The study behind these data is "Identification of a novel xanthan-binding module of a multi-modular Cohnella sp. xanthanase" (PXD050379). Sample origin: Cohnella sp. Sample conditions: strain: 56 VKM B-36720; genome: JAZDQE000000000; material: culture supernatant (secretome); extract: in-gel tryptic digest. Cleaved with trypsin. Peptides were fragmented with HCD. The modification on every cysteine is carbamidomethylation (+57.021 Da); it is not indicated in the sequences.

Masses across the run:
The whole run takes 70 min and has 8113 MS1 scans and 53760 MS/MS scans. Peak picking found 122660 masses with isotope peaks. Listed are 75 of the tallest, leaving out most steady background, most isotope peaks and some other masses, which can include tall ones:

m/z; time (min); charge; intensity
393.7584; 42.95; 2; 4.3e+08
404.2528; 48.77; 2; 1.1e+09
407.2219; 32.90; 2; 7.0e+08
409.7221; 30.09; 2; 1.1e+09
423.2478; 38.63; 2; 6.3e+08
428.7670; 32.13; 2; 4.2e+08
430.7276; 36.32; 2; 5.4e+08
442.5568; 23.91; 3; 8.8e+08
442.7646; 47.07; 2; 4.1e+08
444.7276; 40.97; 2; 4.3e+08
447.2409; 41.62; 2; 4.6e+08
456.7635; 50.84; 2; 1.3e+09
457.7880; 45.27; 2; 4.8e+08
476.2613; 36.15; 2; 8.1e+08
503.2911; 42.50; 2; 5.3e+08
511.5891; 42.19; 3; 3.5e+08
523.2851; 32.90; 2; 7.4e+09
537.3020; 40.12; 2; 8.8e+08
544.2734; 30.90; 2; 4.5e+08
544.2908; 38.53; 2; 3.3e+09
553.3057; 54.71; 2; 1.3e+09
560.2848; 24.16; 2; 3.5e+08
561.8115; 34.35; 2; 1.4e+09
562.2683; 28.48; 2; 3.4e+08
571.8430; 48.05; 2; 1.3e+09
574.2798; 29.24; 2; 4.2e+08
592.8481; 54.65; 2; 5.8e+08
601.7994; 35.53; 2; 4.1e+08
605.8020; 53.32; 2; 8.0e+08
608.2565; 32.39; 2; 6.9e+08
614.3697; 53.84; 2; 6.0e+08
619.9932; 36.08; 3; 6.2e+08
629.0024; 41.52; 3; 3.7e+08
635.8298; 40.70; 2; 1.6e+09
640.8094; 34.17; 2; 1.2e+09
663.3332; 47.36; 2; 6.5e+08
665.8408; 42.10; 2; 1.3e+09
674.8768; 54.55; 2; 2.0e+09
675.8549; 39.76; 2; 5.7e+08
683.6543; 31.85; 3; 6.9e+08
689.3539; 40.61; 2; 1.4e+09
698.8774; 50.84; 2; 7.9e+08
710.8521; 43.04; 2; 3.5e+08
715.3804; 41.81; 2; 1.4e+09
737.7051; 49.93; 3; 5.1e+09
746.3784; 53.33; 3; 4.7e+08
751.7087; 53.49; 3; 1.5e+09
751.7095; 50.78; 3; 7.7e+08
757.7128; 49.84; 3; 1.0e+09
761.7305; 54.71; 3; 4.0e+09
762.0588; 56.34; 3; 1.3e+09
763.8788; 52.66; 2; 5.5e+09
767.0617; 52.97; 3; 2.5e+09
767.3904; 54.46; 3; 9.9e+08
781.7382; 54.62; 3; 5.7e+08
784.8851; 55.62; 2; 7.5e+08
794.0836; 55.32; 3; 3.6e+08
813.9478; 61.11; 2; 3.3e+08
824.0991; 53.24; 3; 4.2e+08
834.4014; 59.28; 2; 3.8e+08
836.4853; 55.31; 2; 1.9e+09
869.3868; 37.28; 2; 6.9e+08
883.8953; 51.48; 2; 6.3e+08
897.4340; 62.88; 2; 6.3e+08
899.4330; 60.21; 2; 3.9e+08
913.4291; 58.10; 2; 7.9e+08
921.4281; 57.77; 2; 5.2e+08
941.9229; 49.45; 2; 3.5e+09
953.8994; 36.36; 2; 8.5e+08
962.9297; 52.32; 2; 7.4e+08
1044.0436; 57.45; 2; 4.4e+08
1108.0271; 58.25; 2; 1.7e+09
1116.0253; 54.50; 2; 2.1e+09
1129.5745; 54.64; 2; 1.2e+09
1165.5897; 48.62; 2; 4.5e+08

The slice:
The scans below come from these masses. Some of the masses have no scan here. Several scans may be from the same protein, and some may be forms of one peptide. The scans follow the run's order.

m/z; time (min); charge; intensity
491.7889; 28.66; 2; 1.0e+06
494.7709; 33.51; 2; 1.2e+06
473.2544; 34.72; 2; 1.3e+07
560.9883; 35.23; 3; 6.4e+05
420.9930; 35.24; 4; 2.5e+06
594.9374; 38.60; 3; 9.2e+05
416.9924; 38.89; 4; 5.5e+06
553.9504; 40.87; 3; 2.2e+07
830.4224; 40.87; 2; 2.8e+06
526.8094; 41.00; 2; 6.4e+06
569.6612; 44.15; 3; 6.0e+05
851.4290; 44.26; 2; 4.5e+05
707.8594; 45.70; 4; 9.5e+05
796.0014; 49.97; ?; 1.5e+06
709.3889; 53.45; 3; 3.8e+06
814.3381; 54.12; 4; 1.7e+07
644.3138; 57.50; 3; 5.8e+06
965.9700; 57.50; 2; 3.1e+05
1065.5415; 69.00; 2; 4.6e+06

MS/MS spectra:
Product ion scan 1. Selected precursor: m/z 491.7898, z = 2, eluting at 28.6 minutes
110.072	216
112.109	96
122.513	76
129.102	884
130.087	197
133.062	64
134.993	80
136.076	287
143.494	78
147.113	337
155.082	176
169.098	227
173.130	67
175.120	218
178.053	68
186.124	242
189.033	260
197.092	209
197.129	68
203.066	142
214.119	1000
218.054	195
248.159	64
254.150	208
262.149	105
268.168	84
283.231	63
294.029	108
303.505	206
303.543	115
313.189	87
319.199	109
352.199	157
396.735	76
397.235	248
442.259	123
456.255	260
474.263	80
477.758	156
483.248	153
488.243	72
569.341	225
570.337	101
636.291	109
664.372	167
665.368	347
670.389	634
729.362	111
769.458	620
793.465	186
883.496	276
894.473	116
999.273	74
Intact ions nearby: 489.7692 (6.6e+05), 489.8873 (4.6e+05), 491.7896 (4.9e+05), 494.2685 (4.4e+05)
Peak assignments:
147.113 → y1+
319.199 → y3+
456.255 → y4+
569.341 → y5+
670.389 → y6+
769.458 → y7+
883.496 → y8+
442.259 → y8++
214.119 → b2+
313.189 → b3+
664.372 → b6+
129.102 → y1-H2O+
130.087 → y1-NH3+
197.092 → b2-NH3+
186.124 → a2+
352.199 → int. TIH
110.072 → immonium H
Interpretation: VNVTIHTAK
Match confidence: high
Also possible: none in contention
Protein: Small ribosomal subunit protein uS3 (rpsC, A0ABT6T9Z9, Cohnella hashimotonis)

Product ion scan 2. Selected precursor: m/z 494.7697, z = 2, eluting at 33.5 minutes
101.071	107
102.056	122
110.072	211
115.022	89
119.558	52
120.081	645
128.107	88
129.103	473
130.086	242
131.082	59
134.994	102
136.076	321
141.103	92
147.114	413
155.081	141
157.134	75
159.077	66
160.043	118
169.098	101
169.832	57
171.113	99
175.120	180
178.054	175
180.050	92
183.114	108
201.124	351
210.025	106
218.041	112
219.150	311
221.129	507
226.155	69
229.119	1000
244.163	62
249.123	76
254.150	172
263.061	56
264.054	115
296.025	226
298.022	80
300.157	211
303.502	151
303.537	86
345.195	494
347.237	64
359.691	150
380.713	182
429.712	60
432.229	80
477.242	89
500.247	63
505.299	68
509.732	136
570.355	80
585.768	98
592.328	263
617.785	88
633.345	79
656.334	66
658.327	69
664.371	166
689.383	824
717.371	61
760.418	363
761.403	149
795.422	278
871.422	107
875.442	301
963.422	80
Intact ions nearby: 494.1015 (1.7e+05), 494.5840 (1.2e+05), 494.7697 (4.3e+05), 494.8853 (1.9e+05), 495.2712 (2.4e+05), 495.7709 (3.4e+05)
Peak assignments:
147.114 → y1+
505.299 → y5+
592.328 → y6+
689.383 → y7+
345.195 → y7++
760.418 → y8+
380.713 → y8++
875.442 → y9+
229.119 → b2+
300.157 → b3+
129.103 → y1-H2O+
130.086 → y1-NH3+
429.712 → y9-NH3++
201.124 → a2+
Interpretation: LDAPSGTSIK
Match confidence: fairly high
Also possible: none in contention
Protein: 4-hydroxy-tetrahydrodipicolinate reductase (dapB, A0ABT6TGT4, Cohnella hashimotonis)

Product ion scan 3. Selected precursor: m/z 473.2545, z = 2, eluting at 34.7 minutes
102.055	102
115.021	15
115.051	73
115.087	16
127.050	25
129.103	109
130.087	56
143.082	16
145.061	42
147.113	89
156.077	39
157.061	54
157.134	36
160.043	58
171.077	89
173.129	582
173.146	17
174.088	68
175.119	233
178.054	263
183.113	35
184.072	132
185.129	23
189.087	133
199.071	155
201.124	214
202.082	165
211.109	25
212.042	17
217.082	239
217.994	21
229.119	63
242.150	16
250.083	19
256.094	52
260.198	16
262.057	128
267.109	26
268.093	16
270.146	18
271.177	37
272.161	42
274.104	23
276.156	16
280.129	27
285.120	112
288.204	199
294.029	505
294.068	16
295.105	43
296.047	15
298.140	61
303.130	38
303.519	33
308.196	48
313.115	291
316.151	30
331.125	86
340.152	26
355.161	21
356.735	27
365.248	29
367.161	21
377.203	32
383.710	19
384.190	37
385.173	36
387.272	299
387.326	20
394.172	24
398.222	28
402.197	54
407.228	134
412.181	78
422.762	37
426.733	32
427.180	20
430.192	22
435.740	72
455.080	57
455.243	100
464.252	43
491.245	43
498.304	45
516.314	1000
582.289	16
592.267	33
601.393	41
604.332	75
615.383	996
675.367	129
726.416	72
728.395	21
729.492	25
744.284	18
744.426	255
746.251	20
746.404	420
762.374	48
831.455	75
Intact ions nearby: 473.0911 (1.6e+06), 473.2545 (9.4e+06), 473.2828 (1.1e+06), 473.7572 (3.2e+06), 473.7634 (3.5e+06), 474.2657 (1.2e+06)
Peak assignments:
175.119 → y1+
288.204 → y2+
387.272 → y3+
516.314 → y4+
615.383 → y5+
308.196 → y5++
744.426 → y6+
831.455 → y7+
115.051 → b2+
202.082 → b3+
331.125 → b4+
430.192 → b5+
271.177 → y2-NH3+
498.304 → y4-H2O+
726.416 → y6-H2O+
407.228 → y7-H2O++
435.740 → y8-H2O++
184.072 → b3-H2O+
313.115 → b4-H2O+
412.181 → b5-H2O+
174.088 → a3+
303.130 → a4+
402.197 → a5+
464.252 → parent-H2O++
127.050 → int. GS-H2O
145.061 → int. GS
189.087 → int. SE-CO
199.071 → int. SE-H2O
211.109 → int. EV-H2O
217.082 → int. SE
229.119 → int. EV
256.094 → int. GSE-H2O
274.104 → int. GSE
298.140 → int. SEV-H2O
316.151 → int. SEV
102.055 → immonium E
Interpretation: GGSEVEVIR
Match confidence: medium
Also possible: GGSEVEVLR - very low
The I/L forms fit the peaks equally well.
Protein: Small ribosomal subunit protein uS3 (rpsC, A0ABT6T9Z9, Cohnella hashimotonis)
Probable second peptide in the scan: SLAALNTEK (2+), giving y1+ 147.113, b2+ 201.124, b3+ 272.161, y2+ 276.156, y3+ 377.203, y4+ 491.245, y5+ 604.332, y6+ 675.367, y7+ 746.404

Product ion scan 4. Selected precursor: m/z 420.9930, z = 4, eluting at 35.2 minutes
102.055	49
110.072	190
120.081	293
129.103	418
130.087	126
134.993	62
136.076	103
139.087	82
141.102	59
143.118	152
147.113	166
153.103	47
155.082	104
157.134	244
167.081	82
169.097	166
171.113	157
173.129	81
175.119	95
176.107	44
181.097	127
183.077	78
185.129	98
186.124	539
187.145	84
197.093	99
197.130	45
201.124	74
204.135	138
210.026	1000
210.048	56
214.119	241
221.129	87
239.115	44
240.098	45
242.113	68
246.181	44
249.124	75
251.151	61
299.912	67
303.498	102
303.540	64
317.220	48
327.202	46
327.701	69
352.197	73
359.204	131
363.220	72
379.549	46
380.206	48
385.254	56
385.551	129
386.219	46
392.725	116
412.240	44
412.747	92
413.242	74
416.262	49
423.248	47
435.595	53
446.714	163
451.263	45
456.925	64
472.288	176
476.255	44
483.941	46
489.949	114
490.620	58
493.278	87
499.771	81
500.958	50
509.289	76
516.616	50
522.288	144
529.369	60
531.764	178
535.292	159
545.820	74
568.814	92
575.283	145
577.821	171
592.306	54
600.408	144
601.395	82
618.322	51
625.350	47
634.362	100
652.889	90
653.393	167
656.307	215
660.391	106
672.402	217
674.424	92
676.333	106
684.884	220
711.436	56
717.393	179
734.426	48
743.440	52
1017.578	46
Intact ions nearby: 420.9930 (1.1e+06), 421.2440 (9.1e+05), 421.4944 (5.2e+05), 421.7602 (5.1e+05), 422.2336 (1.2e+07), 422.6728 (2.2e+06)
Compared with scan 1, the neutral mass is about 698.38 Da heavier. Recurring here: scan 1's b2+ and y1+. Moved by the same mass: that scan's y3+ to 1017.578 (y10+ here).
Peak assignments:
147.113 → y1+
204.135 → y2+
317.220 → y3+
717.393 → y7+
359.204 → y7++
423.248 → y8++
1017.578 → y10+
509.289 → y10++
577.821 → y11++
385.551 → y11+++
634.362 → y12++
684.884 → y13++
456.925 → y13+++
734.426 → y14++
489.949 → y14+++
214.119 → b2+
493.278 → b14+++
129.103 → y1-H2O+
130.087 → y1-NH3+
327.202 → y7-CH4SO++
545.820 → y11-CH4SO++
568.814 → y11-H2O++
625.350 → y12-H2O++
652.889 → y13-CH4SO++
197.093 → b2-NH3+
186.124 → a2+
352.197 → int. TIH
451.263 → int. VTIH
110.072 → immonium H
Interpretation: VNVTIHTAKPGM[Oxidation]VIGK
Match confidence: high
Also possible: none in contention
Protein: Small ribosomal subunit protein uS3 (rpsC, A0ABT6T9Z9, Cohnella hashimotonis)
Probable second peptide in the scan: VATVSLPR (2+), giving b2+ 171.113, y1+ 175.119, y3+ 385.254, y4+ 472.288, y6+ 672.402, y7+ 743.440

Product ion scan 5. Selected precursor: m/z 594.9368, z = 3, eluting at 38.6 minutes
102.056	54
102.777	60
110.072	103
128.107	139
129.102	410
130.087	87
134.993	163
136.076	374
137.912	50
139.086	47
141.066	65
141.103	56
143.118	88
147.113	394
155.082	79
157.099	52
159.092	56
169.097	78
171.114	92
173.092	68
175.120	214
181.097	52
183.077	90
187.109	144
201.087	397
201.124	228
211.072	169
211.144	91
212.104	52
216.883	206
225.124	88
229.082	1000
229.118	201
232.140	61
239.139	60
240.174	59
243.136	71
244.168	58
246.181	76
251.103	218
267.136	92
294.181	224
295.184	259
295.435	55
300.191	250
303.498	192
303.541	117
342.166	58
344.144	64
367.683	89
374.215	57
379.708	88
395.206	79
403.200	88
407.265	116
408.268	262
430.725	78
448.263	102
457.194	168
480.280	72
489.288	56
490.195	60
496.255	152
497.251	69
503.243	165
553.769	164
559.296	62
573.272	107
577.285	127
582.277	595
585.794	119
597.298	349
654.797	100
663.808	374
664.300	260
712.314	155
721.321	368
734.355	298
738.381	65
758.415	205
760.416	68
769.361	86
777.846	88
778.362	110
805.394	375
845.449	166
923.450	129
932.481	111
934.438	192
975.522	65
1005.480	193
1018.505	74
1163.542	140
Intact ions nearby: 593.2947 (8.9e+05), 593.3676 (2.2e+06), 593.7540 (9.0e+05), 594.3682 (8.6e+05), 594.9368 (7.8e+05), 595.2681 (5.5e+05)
Peak assignments:
175.120 → y1+
232.140 → y2+
395.206 → y3+
496.255 → y4+
597.298 → y5+
734.355 → y6+
367.683 → y6++
805.394 → y7+
403.200 → y7++
934.438 → y8+
1005.480 → y9+
503.243 → y9++
553.769 → y10++
1163.542 → y11+
582.277 → y11++
663.808 → y12++
721.321 → y13++
229.082 → b2+
342.166 → b3+
457.194 → b4+
573.272 → y11-H2O++
654.797 → y12-H2O++
712.314 → y13-H2O++
769.361 → y14-NH3++
211.072 → b2-H2O+
201.087 → a2+
155.082 → int. TA-H2O
173.092 → int. TA
201.124 → int. DI-CO
229.118 → int. DI
344.144 → int. DID
102.056 → immonium E
110.072 → immonium H
136.076 → immonium Y
Interpretation: [Acetyl]-ADIDYGTAEAHTTYGR
Match confidence: fairly high
Also possible: none in contention
Protein: Small ribosomal subunit protein uS3 (rpsC, A0ABT6T9Z9, Cohnella hashimotonis)

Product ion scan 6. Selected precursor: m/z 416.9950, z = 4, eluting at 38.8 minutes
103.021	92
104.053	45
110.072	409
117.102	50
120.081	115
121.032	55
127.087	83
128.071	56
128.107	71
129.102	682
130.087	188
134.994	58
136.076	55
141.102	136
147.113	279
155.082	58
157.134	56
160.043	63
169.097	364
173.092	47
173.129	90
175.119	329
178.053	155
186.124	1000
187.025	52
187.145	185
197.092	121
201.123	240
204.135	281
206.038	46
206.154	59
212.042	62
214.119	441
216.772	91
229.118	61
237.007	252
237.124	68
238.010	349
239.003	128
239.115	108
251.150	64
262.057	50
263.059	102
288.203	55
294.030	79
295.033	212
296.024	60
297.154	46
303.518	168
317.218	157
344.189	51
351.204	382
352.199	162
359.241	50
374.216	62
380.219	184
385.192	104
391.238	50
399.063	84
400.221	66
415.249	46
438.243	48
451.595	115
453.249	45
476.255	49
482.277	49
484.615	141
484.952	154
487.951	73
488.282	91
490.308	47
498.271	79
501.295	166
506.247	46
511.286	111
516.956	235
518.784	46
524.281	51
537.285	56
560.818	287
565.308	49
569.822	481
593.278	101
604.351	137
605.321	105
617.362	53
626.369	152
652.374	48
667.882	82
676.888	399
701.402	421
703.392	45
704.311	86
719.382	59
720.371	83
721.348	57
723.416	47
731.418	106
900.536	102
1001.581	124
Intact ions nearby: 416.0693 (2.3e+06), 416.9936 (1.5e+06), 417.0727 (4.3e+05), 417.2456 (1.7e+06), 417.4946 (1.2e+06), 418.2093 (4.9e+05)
Relative to scan 4, the neutral mass is about 15.99 Da lighter. The peaks in common include scan 4's b2+, y1+, y2+ and y3+. Moved by the same mass, divided by the ion's charge: scan 4's b14+++ to 487.951, y7+ to 701.402, y7++ to 351.204, y8++ to 415.249, y10+ to 1001.581.
Peak assignments:
147.113 → y1+
204.135 → y2+
317.218 → y3+
604.351 → y6+
701.402 → y7+
351.204 → y7++
415.249 → y8++
900.536 → y9+
1001.581 → y10+
501.295 → y10++
569.822 → y11++
380.219 → y11+++
626.369 → y12++
676.888 → y13++
451.595 → y13+++
484.615 → y14+++
214.119 → b2+
731.418 → b14++
487.951 → b14+++
129.102 → y1-H2O+
130.087 → y1-NH3+
560.818 → y11-H2O++
617.362 → y12-H2O++
667.882 → y13-H2O++
197.092 → b2-NH3+
374.216 → b7-H2O++
186.124 → a2+
127.087 → int. PG-CO
155.082 → int. PG
173.092 → int. TA
173.129 → int. VT-CO
201.123 → int. VT
239.115 → int. HT
251.150 → int. IH
352.199 → int. TIH
385.192 → int. PGMV
453.249 → int. TIHT
498.271 → int. PGMVI
104.053 → immonium M
110.072 → immonium H
484.952 → y14+++ iso1
488.282 → b14+++ iso1
Interpretation: VNVTIHTAKPGMVIGK
Match confidence: high
Also possible: none in contention
Protein: Small ribosomal subunit protein uS3 (rpsC, A0ABT6T9Z9, Cohnella hashimotonis)

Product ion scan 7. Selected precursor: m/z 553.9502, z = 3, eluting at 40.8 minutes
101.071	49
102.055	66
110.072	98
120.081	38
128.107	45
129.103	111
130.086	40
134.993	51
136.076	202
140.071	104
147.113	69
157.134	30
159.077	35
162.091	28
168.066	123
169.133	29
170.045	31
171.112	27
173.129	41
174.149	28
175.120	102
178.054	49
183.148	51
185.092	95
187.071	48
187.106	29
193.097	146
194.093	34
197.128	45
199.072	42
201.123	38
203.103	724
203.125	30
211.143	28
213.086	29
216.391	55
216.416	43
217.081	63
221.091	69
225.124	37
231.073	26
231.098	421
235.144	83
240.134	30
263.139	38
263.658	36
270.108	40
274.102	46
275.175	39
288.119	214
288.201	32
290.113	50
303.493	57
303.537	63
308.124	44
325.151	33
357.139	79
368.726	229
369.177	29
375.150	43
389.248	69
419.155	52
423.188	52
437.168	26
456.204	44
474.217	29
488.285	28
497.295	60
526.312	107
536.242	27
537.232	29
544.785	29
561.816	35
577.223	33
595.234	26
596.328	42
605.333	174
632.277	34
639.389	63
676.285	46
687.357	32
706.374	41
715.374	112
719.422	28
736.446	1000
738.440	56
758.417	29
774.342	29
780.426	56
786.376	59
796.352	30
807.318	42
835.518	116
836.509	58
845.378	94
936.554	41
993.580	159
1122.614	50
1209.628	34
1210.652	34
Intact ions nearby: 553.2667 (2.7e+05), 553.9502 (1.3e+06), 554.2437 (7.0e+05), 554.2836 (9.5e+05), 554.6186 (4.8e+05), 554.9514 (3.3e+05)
Peak assignments:
175.120 → y1+
288.201 → y2+
389.248 → y3+
526.312 → y4+
263.658 → y4++
639.389 → y5+
736.446 → y6+
368.726 → y6++
835.518 → y7+
936.554 → y8+
993.580 → y9+
497.295 → y9++
1122.614 → y10+
561.816 → y10++
605.333 → y11++
715.374 → y13++
231.098 → b2+
288.119 → b3+
719.422 → y6-NH3+
488.285 → y9-H2O++
596.328 → y11-H2O++
706.374 → y13-H2O++
213.086 → b2-H2O+
270.108 → b3-H2O+
807.318 → b8-H2O+
203.103 → a2+
159.077 → int. GT
169.133 → int. VP-CO
173.129 → int. TV-CO
183.148 → int. PL-CO
187.071 → int. EG
193.097 → int. GY-CO
197.128 → int. VP
199.072 → int. SE-H2O
201.123 → int. TV
211.143 → int. PL
217.081 → int. SE
221.091 → int. GY
274.102 → int. SEG
290.113 → int. GYS-H2O
308.124 → int. GYS
375.150 → int. SEGT
437.168 → int. EGYS
102.055 → immonium E
110.072 → immonium H
136.076 → immonium Y
Interpretation: TEGYSEGTVPLHTLR
Match confidence: high
Also possible: none in contention
Protein: Small ribosomal subunit protein uS3 (rpsC, A0ABT6T9Z9, Cohnella hashimotonis)

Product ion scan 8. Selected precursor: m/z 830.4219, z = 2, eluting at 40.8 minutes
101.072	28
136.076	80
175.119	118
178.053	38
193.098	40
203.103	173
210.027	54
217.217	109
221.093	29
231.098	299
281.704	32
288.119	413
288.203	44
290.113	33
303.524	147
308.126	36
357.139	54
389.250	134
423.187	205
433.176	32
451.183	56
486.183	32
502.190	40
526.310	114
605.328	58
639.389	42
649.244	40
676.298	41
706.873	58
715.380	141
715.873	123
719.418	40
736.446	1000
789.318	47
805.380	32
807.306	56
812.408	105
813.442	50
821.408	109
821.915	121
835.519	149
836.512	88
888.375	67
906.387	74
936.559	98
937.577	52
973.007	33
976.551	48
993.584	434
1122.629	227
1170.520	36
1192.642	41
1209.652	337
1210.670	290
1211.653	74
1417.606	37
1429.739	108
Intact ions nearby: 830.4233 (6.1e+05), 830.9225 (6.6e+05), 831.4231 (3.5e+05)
The same neutral mass as scan 7, at another charge and at about the same time. The peaks in common include scan 7's y5+, y6+, y7+, y8+, y9+, y10+, y11++ and y13++.
Peak assignments:
175.119 → y1+
288.203 → y2+
389.250 → y3+
526.310 → y4+
639.389 → y5+
736.446 → y6+
835.519 → y7+
936.559 → y8+
993.584 → y9+
1122.629 → y10+
1209.652 → y11+
605.328 → y11++
1429.739 → y13+
715.380 → y13++
231.098 → b2+
288.119 → b3+
451.183 → b4+
719.418 → y6-NH3+
976.551 → y9-NH3+
1192.642 → y11-NH3+
433.176 → b4-H2O+
649.244 → b6-H2O+
807.306 → b8-H2O+
906.387 → b9-H2O+
203.103 → a2+
423.187 → a4+
821.408 → parent-H2O++
821.915 → parent-NH3++
193.098 → int. GY-CO
221.093 → int. GY
290.113 → int. GYS-H2O
308.126 → int. GYS
136.076 → immonium Y
Interpretation: TEGYSEGTVPLHTLR
Match confidence: high
Also possible: none in contention
Protein: Small ribosomal subunit protein uS3 (rpsC, A0ABT6T9Z9, Cohnella hashimotonis)

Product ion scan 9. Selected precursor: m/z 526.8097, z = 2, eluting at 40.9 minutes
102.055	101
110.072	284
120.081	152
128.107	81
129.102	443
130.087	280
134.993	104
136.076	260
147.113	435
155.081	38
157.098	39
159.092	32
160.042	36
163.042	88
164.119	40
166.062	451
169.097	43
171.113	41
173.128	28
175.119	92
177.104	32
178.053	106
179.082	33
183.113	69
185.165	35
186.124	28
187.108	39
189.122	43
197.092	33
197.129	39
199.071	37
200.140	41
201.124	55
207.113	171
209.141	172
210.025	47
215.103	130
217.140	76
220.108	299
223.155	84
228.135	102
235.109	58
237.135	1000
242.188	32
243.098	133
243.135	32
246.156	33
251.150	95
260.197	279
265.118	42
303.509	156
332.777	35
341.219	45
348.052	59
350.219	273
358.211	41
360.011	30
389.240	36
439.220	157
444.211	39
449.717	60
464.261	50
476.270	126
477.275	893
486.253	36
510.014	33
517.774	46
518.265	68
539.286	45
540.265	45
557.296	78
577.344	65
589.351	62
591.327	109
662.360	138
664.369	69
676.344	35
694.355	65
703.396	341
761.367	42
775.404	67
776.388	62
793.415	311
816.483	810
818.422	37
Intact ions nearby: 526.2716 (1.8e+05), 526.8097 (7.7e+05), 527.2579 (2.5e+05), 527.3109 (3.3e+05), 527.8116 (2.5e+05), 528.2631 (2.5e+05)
Peak assignments:
147.113 → y1+
260.197 → y2+
389.240 → y3+
476.270 → y4+
589.351 → y5+
703.396 → y6+
816.483 → y7+
477.275 → y8++
237.135 → b2+
350.219 → b3+
464.261 → b4+
577.344 → b5+
664.369 → b6+
793.415 → b7+
129.102 → y1-H2O+
130.087 → y1-NH3+
242.188 → y2-H2O+
775.404 → b7-H2O+
776.388 → b7-NH3+
209.141 → a2+
173.128 → int. IS-CO
183.113 → int. IS-H2O
200.140 → int. IN-CO
201.124 → int. IS
223.155 → int. HI-CO
228.135 → int. IN
243.135 → int. EI
251.150 → int. HI
341.219 → int. INI
444.211 → int. NISE
102.055 → immonium E
110.072 → immonium H
Interpretation: VHINISEIK
Match confidence: high
Also possible: none in contention
Protein: Small ribosomal subunit protein uS3 (rpsC, A0ABT6T9Z9, Cohnella hashimotonis)

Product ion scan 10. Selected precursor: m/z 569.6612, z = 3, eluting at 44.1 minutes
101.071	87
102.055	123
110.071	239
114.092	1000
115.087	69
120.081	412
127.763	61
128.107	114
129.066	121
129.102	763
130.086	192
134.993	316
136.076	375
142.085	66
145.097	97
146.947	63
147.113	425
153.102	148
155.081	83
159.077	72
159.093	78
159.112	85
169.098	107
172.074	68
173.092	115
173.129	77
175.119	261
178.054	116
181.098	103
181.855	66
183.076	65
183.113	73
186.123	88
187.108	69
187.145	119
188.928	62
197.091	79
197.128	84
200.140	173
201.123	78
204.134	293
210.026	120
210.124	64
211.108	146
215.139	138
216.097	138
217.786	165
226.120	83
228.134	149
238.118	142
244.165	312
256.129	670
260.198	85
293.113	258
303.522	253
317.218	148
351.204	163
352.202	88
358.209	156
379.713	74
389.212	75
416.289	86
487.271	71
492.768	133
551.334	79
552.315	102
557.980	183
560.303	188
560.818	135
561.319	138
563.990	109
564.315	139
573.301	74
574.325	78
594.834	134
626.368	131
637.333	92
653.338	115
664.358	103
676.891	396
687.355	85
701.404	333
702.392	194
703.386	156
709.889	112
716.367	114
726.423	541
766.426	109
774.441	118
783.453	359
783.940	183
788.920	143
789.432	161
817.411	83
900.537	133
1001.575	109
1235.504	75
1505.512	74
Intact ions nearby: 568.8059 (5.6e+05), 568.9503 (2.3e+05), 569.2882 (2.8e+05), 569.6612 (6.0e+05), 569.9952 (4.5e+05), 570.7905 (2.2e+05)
Compared with scan 6, the neutral mass is about 42.01 Da heavier. The peaks in common include scan 6's y2+, y3+, y7+, y7++, y9+, y10+, y12++ and y13++. Shifted by that mass: that scan's b2+ to 256.129.
Peak assignments:
147.113 → y1+
204.134 → y2+
317.218 → y3+
159.112 → y3++
416.289 → y4+
701.404 → y7+
351.204 → y7++
900.537 → y9+
1001.575 → y10+
626.368 → y12++
676.891 → y13++
726.423 → y14++
783.453 → y15++
142.085 → b1+
256.129 → b2+
552.315 → b10++
129.102 → y1-H2O+
130.086 → y1-NH3+
186.123 → y2-H2O+
187.108 → y2-NH3+
560.818 → y11-H2O++
561.319 → y11-NH3++
774.441 → y15-H2O++
238.118 → b2-H2O+
789.432 → b7-H2O+
637.333 → b12-H2O++
114.092 → a1+
228.134 → a2+
563.990 → parent-NH3+++
145.097 → int. TA-CO
155.081 → int. PG
173.092 → int. TA
173.129 → int. VT-CO
183.113 → int. VT-H2O
187.145 → int. TI-CO
197.128 → int. TI-H2O
200.140 → int. AK
201.123 → int. VT
215.139 → int. TI
110.071 → immonium H
Interpretation: [Acetyl]-VNVTIHTAKPGMVIGK
Match confidence: fairly high
Also possible: none in contention
Protein: Small ribosomal subunit protein uS3 (rpsC, A0ABT6T9Z9, Cohnella hashimotonis)

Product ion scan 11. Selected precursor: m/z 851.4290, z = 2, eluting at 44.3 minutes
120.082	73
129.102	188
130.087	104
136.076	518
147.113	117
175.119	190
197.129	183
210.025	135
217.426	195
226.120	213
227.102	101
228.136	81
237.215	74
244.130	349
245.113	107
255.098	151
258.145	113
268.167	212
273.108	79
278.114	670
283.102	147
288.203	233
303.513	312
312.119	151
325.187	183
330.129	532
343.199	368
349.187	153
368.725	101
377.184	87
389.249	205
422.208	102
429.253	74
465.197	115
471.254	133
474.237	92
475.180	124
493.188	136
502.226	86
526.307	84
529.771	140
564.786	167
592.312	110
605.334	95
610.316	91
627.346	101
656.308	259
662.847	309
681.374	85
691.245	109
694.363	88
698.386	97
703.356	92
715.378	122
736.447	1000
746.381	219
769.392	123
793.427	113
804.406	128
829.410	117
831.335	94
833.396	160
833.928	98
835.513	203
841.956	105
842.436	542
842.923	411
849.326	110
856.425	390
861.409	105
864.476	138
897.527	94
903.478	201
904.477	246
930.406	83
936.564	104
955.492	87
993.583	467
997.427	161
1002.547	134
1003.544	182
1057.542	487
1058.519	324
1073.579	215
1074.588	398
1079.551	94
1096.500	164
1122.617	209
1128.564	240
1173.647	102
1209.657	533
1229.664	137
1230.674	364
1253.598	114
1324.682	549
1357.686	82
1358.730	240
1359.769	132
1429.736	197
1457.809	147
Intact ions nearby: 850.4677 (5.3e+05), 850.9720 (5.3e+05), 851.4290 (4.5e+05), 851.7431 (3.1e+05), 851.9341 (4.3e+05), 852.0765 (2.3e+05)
Compared with scan 8, the neutral mass is about 42.01 Da heavier. The peaks in common include scan 8's y7+, y8+, y9+, y10+, y11+, y11++, y13+ and y13++. Shifted by that mass: scan 8's b2+ to 273.108, b3+ to 330.129, b4+ to 493.188.
Peak assignments:
175.119 → y1+
288.203 → y2+
389.249 → y3+
526.307 → y4+
736.447 → y6+
835.513 → y7+
936.564 → y8+
993.583 → y9+
1122.617 → y10+
1209.657 → y11+
605.334 → y11++
1429.736 → y13+
715.378 → y13++
273.108 → b2+
330.129 → b3+
493.188 → b4+
255.098 → b2-H2O+
312.119 → b3-H2O+
475.180 → b4-H2O+
691.245 → b6-H2O+
849.326 → b8-H2O+
245.113 → a2+
465.197 → a4+
842.923 → parent-NH3++
258.145 → int. GTV
136.076 → immonium Y
Interpretation: [Acetyl]-TEGYSEGTVPLHTLR
Match confidence: fairly high
Also possible: none in contention
Protein: Small ribosomal subunit protein uS3 (rpsC, A0ABT6T9Z9, Cohnella hashimotonis)

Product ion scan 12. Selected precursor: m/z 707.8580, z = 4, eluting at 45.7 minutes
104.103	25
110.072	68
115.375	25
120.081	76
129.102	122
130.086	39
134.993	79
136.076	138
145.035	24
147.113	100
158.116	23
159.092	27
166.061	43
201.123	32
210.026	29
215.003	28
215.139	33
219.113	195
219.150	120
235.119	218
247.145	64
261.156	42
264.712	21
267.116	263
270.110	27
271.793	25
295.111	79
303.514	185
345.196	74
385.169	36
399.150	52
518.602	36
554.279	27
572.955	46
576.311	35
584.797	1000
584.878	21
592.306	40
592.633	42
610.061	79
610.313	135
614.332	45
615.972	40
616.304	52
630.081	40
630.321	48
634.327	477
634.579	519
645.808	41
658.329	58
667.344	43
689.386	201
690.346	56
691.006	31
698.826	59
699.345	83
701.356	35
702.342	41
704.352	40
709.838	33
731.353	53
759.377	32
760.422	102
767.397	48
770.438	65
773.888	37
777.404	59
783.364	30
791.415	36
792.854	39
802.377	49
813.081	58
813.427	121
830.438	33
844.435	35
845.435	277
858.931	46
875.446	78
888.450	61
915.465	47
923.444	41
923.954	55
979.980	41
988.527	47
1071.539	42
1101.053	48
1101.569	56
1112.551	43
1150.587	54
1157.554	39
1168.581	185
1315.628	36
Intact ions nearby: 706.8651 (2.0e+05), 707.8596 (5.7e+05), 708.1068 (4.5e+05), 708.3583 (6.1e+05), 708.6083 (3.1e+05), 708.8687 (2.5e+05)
Relative to scan 2, this peptide measures about 1839.88 Da heavier. The peaks in common include scan 2's y1+, y7+, y7++, y8+ and y9+.
Peak assignments:
147.113 → y1+
689.386 → y7+
345.196 → y7++
760.422 → y8+
875.446 → y9+
988.527 → y10+
777.404 → y15++
518.602 → y15+++
858.931 → y16++
572.955 → y16+++
923.444 → y17++
615.972 → y17+++
979.980 → y18++
1101.053 → y20++
1150.587 → y21++
767.397 → y21+++
813.081 → y22+++
610.061 → y22++++
845.435 → y23+++
634.327 → y23++++
295.111 → b2+
1112.551 → b9+
792.854 → b13++
129.102 → y1-H2O+
130.086 → y1-NH3+
614.332 → y12-NH3++
267.116 → a2+
576.311 → int. PHVEI
110.072 → immonium H
136.076 → immonium Y
610.313 → y22++++ iso1
616.304 → y17+++ iso1
634.579 → y23++++ iso1
Interpretation: YMPHVEIIEYHGDQKLDAPSGTSIK
Match confidence: high
Also possible: none in contention
Protein: 4-hydroxy-tetrahydrodipicolinate reductase (dapB, A0ABT6TGT4, Cohnella hashimotonis)

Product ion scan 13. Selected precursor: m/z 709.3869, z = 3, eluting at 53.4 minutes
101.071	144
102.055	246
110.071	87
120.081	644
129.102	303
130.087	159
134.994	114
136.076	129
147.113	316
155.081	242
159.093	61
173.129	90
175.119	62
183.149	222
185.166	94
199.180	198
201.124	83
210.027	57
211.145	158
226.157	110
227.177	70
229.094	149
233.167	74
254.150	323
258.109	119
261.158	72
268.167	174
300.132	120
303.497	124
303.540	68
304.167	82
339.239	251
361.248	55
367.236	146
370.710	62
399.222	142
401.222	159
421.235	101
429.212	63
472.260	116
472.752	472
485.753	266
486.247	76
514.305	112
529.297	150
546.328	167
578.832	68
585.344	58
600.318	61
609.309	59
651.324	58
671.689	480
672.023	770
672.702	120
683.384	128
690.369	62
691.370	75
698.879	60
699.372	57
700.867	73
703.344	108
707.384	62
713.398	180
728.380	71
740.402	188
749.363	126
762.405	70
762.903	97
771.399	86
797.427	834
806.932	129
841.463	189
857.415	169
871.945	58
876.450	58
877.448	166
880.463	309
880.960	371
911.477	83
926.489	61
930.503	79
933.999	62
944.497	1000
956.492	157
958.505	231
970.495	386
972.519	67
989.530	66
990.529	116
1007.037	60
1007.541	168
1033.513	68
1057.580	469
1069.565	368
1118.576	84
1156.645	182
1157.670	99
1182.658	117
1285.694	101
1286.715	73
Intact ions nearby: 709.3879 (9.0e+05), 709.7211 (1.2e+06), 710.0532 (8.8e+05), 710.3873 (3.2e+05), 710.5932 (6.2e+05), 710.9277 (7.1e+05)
Peak assignments:
147.113 → y1+
361.248 → y3+
546.328 → y5+
683.384 → y6+
740.402 → y7+
370.710 → y7++
797.427 → y8+
399.222 → y8++
944.497 → y9+
472.752 → y9++
1057.580 → y10+
529.297 → y10++
1156.645 → y11+
578.832 → y11++
1285.694 → y12+
707.384 → y13++
771.399 → y14++
806.932 → y15++
880.463 → y16++
958.505 → y18++
1007.037 → y19++
671.689 → y19+++
211.145 → b2+
268.167 → b3+
367.236 → b4+
514.305 → b5+
585.344 → b6+
713.398 → b7+
841.463 → b8+
970.495 → b9+
1069.565 → b10+
1182.658 → b11+
990.529 → b19++
129.102 → y1-H2O+
130.087 → y1-NH3+
926.489 → y9-H2O+
762.405 → y14-H2O++
762.903 → y14-NH3++
871.945 → y16-NH3++
183.149 → a2+
339.239 → a4+
155.081 → int. PG
254.150 → int. PGV
258.109 → int. QE
304.167 → int. GVF
401.222 → int. PGVF
472.260 → int. PGVFA
600.318 → int. PGVFAQ
101.071 → immonium Q
102.055 → immonium E
110.071 → immonium H
120.081 → immonium F
672.023 → y19+++ iso1
880.960 → y16++ iso1
Interpretation: LPGVFAQQEVIFGGHGQTLK
Match confidence: high
Also possible: none in contention
Protein: 4-hydroxy-tetrahydrodipicolinate reductase (dapB, A0ABT6TGT4, Cohnella hashimotonis)

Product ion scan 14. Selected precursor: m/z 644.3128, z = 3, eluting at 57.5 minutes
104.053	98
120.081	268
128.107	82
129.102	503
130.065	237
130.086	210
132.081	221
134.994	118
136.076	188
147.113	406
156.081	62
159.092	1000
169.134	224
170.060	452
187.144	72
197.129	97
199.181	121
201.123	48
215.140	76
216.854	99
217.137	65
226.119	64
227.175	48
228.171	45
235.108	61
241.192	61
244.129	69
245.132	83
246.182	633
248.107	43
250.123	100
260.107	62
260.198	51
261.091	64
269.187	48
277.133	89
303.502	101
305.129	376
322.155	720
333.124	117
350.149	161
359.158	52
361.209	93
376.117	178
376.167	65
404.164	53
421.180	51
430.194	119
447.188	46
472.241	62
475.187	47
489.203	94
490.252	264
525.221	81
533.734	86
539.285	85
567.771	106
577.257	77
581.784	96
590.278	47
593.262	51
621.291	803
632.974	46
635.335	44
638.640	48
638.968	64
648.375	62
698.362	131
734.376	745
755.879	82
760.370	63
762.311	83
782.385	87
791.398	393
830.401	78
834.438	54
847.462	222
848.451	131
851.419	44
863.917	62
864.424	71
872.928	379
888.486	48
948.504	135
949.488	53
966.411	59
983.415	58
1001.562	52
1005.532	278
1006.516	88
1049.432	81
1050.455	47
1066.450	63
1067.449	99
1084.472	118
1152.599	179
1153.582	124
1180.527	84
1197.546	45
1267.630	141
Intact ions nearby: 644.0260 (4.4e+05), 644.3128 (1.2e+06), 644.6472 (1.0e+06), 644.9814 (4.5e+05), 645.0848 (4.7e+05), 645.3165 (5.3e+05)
Peak assignments:
147.113 → y1+
246.182 → y2+
361.209 → y3+
490.252 → y4+
621.291 → y5+
734.376 → y6+
847.462 → y7+
948.504 → y8+
1005.532 → y9+
1152.599 → y10+
1267.630 → y11+
698.362 → y12++
755.879 → y13++
791.398 → y14++
872.928 → y15++
350.149 → b2+
983.415 → b8+
1084.472 → b9+
1197.546 → b10+
129.102 → y1-H2O+
130.086 → y1-NH3+
228.171 → y2-H2O+
472.241 → y4-H2O+
782.385 → y14-H2O++
863.917 → y15-H2O++
864.424 → y15-NH3++
762.311 → b6-NH3+
966.411 → b8-NH3+
1066.450 → b9-H2O+
1067.449 → b9-NH3+
533.734 → b9-H2O++
1180.527 → b10-NH3+
590.278 → b10-H2O++
322.155 → a2+
638.640 → parent-NH3+++
187.144 → int. TL-CO
197.129 → int. TL-H2O
199.181 → int. LL-CO
215.140 → int. TL
217.137 → int. LM-CO
227.175 → int. LL
235.108 → int. YA
244.129 → int. DK
245.132 → int. LM
261.091 → int. ME
359.158 → int. DKD
376.117 → int. MED
430.194 → int. ADKD
475.187 → int. MEDV
489.203 → int. LMED
104.053 → immonium M
120.081 → immonium F
136.076 → immonium Y
159.092 → immonium W
638.968 → parent-NH3+++ iso1
Interpretation: WYADKDFGTLLMEDVK
Match confidence: high
Also possible: none in contention
Protein: Small ribosomal subunit protein uS3 (rpsC, A0ABT6T9Z9, Cohnella hashimotonis)

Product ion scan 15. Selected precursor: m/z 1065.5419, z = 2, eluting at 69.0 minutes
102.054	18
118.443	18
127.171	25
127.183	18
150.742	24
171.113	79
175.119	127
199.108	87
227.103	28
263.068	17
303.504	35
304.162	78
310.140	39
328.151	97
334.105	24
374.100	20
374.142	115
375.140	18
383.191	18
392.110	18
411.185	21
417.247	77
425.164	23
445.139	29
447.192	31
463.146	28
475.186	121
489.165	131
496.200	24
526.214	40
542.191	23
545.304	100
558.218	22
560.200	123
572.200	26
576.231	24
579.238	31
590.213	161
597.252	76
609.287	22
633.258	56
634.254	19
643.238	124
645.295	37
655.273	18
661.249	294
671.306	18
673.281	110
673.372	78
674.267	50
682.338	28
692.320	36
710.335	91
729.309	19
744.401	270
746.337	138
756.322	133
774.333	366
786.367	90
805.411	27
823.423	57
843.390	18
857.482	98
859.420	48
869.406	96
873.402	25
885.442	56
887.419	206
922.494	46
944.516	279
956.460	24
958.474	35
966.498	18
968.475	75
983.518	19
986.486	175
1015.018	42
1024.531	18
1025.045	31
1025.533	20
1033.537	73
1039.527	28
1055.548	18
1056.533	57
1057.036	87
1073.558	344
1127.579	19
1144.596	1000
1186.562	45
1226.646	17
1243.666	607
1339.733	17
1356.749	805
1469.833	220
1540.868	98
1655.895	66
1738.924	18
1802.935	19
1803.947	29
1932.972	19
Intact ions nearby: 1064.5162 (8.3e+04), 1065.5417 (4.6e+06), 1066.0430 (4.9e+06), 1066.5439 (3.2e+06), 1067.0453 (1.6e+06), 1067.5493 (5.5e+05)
Peak assignments:
175.119 → y1+
304.162 → y2+
417.247 → y3+
545.304 → y4+
744.401 → y6+
857.482 → y7+
944.516 → y8+
1073.558 → y9+
1144.596 → y10+
1243.666 → y11+
1356.749 → y12+
1469.833 → y13+
1540.868 → y14+
1655.895 → y15+
1802.935 → y16+
966.498 → y17++
1015.018 → y18++
199.108 → b2+
328.151 → b3+
475.186 → b4+
590.213 → b5+
661.249 → b6+
774.333 → b7+
887.419 → b8+
986.486 → b9+
1186.562 → b11+
1055.548 → y9-H2O+
1127.579 → y10-NH3+
1226.646 → y11-NH3+
1339.733 → y12-NH3+
1738.924 → y16-CH4SO+
310.140 → b3-H2O+
411.185 → b4-CH4SO+
526.214 → b5-CH4SO+
572.200 → b5-H2O+
597.252 → b6-CH4SO+
643.238 → b6-H2O+
710.335 → b7-CH4SO+
756.322 → b7-H2O+
823.423 → b8-CH4SO+
869.406 → b8-H2O+
922.494 → b9-CH4SO+
968.475 → b9-H2O+
171.113 → a2+
447.192 → a4+
633.258 → a6+
746.337 → a7+
859.420 → a8+
1033.537 → parent-CH4SO++
1056.533 → parent-H2O++
1057.036 → parent-NH3++
227.103 → int. PE
263.068 → int. M[Oxidation]D
334.105 → int. M[Oxidation]DA
374.100 → int. EM[Oxidation]D-H2O
374.142 → int. PEM[Oxidation]
392.110 → int. EM[Oxidation]D
463.146 → int. EM[Oxidation]DA
489.165 → int. PEM[Oxidation]D
560.200 → int. PEM[Oxidation]DA
102.054 → immonium E
1803.947 → y16+ iso1
Interpretation: TPEM[Oxidation]DAILVAESIAQQLER
Match confidence: high
Also possible: none in contention
Protein: Small ribosomal subunit protein uS3 (rpsC, A0ABT6T9Z9, Cohnella hashimotonis)

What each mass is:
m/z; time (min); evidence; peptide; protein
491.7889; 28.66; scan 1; VNVTIHTAK; rpsC
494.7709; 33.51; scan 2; LDAPSGTSIK; dapB
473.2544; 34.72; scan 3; GGSEVEVIR (I or L uncertain); rpsC
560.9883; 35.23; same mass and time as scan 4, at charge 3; VNVTIHTAKPGM[Oxidation]VIGK; rpsC
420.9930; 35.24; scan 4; VNVTIHTAKPGM[Oxidation]VIGK; rpsC
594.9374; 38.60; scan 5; [Acetyl]-ADIDYGTAEAHTTYGR; rpsC
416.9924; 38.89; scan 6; VNVTIHTAKPGMVIGK; rpsC
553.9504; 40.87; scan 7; TEGYSEGTVPLHTLR; rpsC
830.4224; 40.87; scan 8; TEGYSEGTVPLHTLR; rpsC
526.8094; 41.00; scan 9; VHINISEIK; rpsC
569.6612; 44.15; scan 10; [Acetyl]-VNVTIHTAKPGMVIGK; rpsC
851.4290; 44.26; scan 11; [Acetyl]-TEGYSEGTVPLHTLR; rpsC
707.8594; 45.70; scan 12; YMPHVEIIEYHGDQKLDAPSGTSIK; dapB
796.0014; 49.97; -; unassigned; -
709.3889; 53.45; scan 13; LPGVFAQQEVIFGGHGQTLK; dapB
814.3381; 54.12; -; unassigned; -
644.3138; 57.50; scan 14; WYADKDFGTLLMEDVK; rpsC
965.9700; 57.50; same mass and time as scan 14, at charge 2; WYADKDFGTLLMEDVK; rpsC
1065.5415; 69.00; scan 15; TPEM[Oxidation]DAILVAESIAQQLER; rpsC

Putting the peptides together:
- Scans 1, 3, 4, 5, 6, 7, 8, 9, 10, 11, 14 and 15: 8 peptides of Small ribosomal subunit protein uS3 (rpsC, A0ABT6T9Z9, Cohnella hashimotonis). These scans cover residues 22-37, 63-87, 99-126 and 165-195 of its 222 residues.
- Scans 2, 12 and 13: 3 peptides of 4-hydroxy-tetrahydrodipicolinate reductase (dapB, A0ABT6TGT4, Cohnella hashimotonis). These scans cover residues 146-170 and 211-230 of its 267 residues.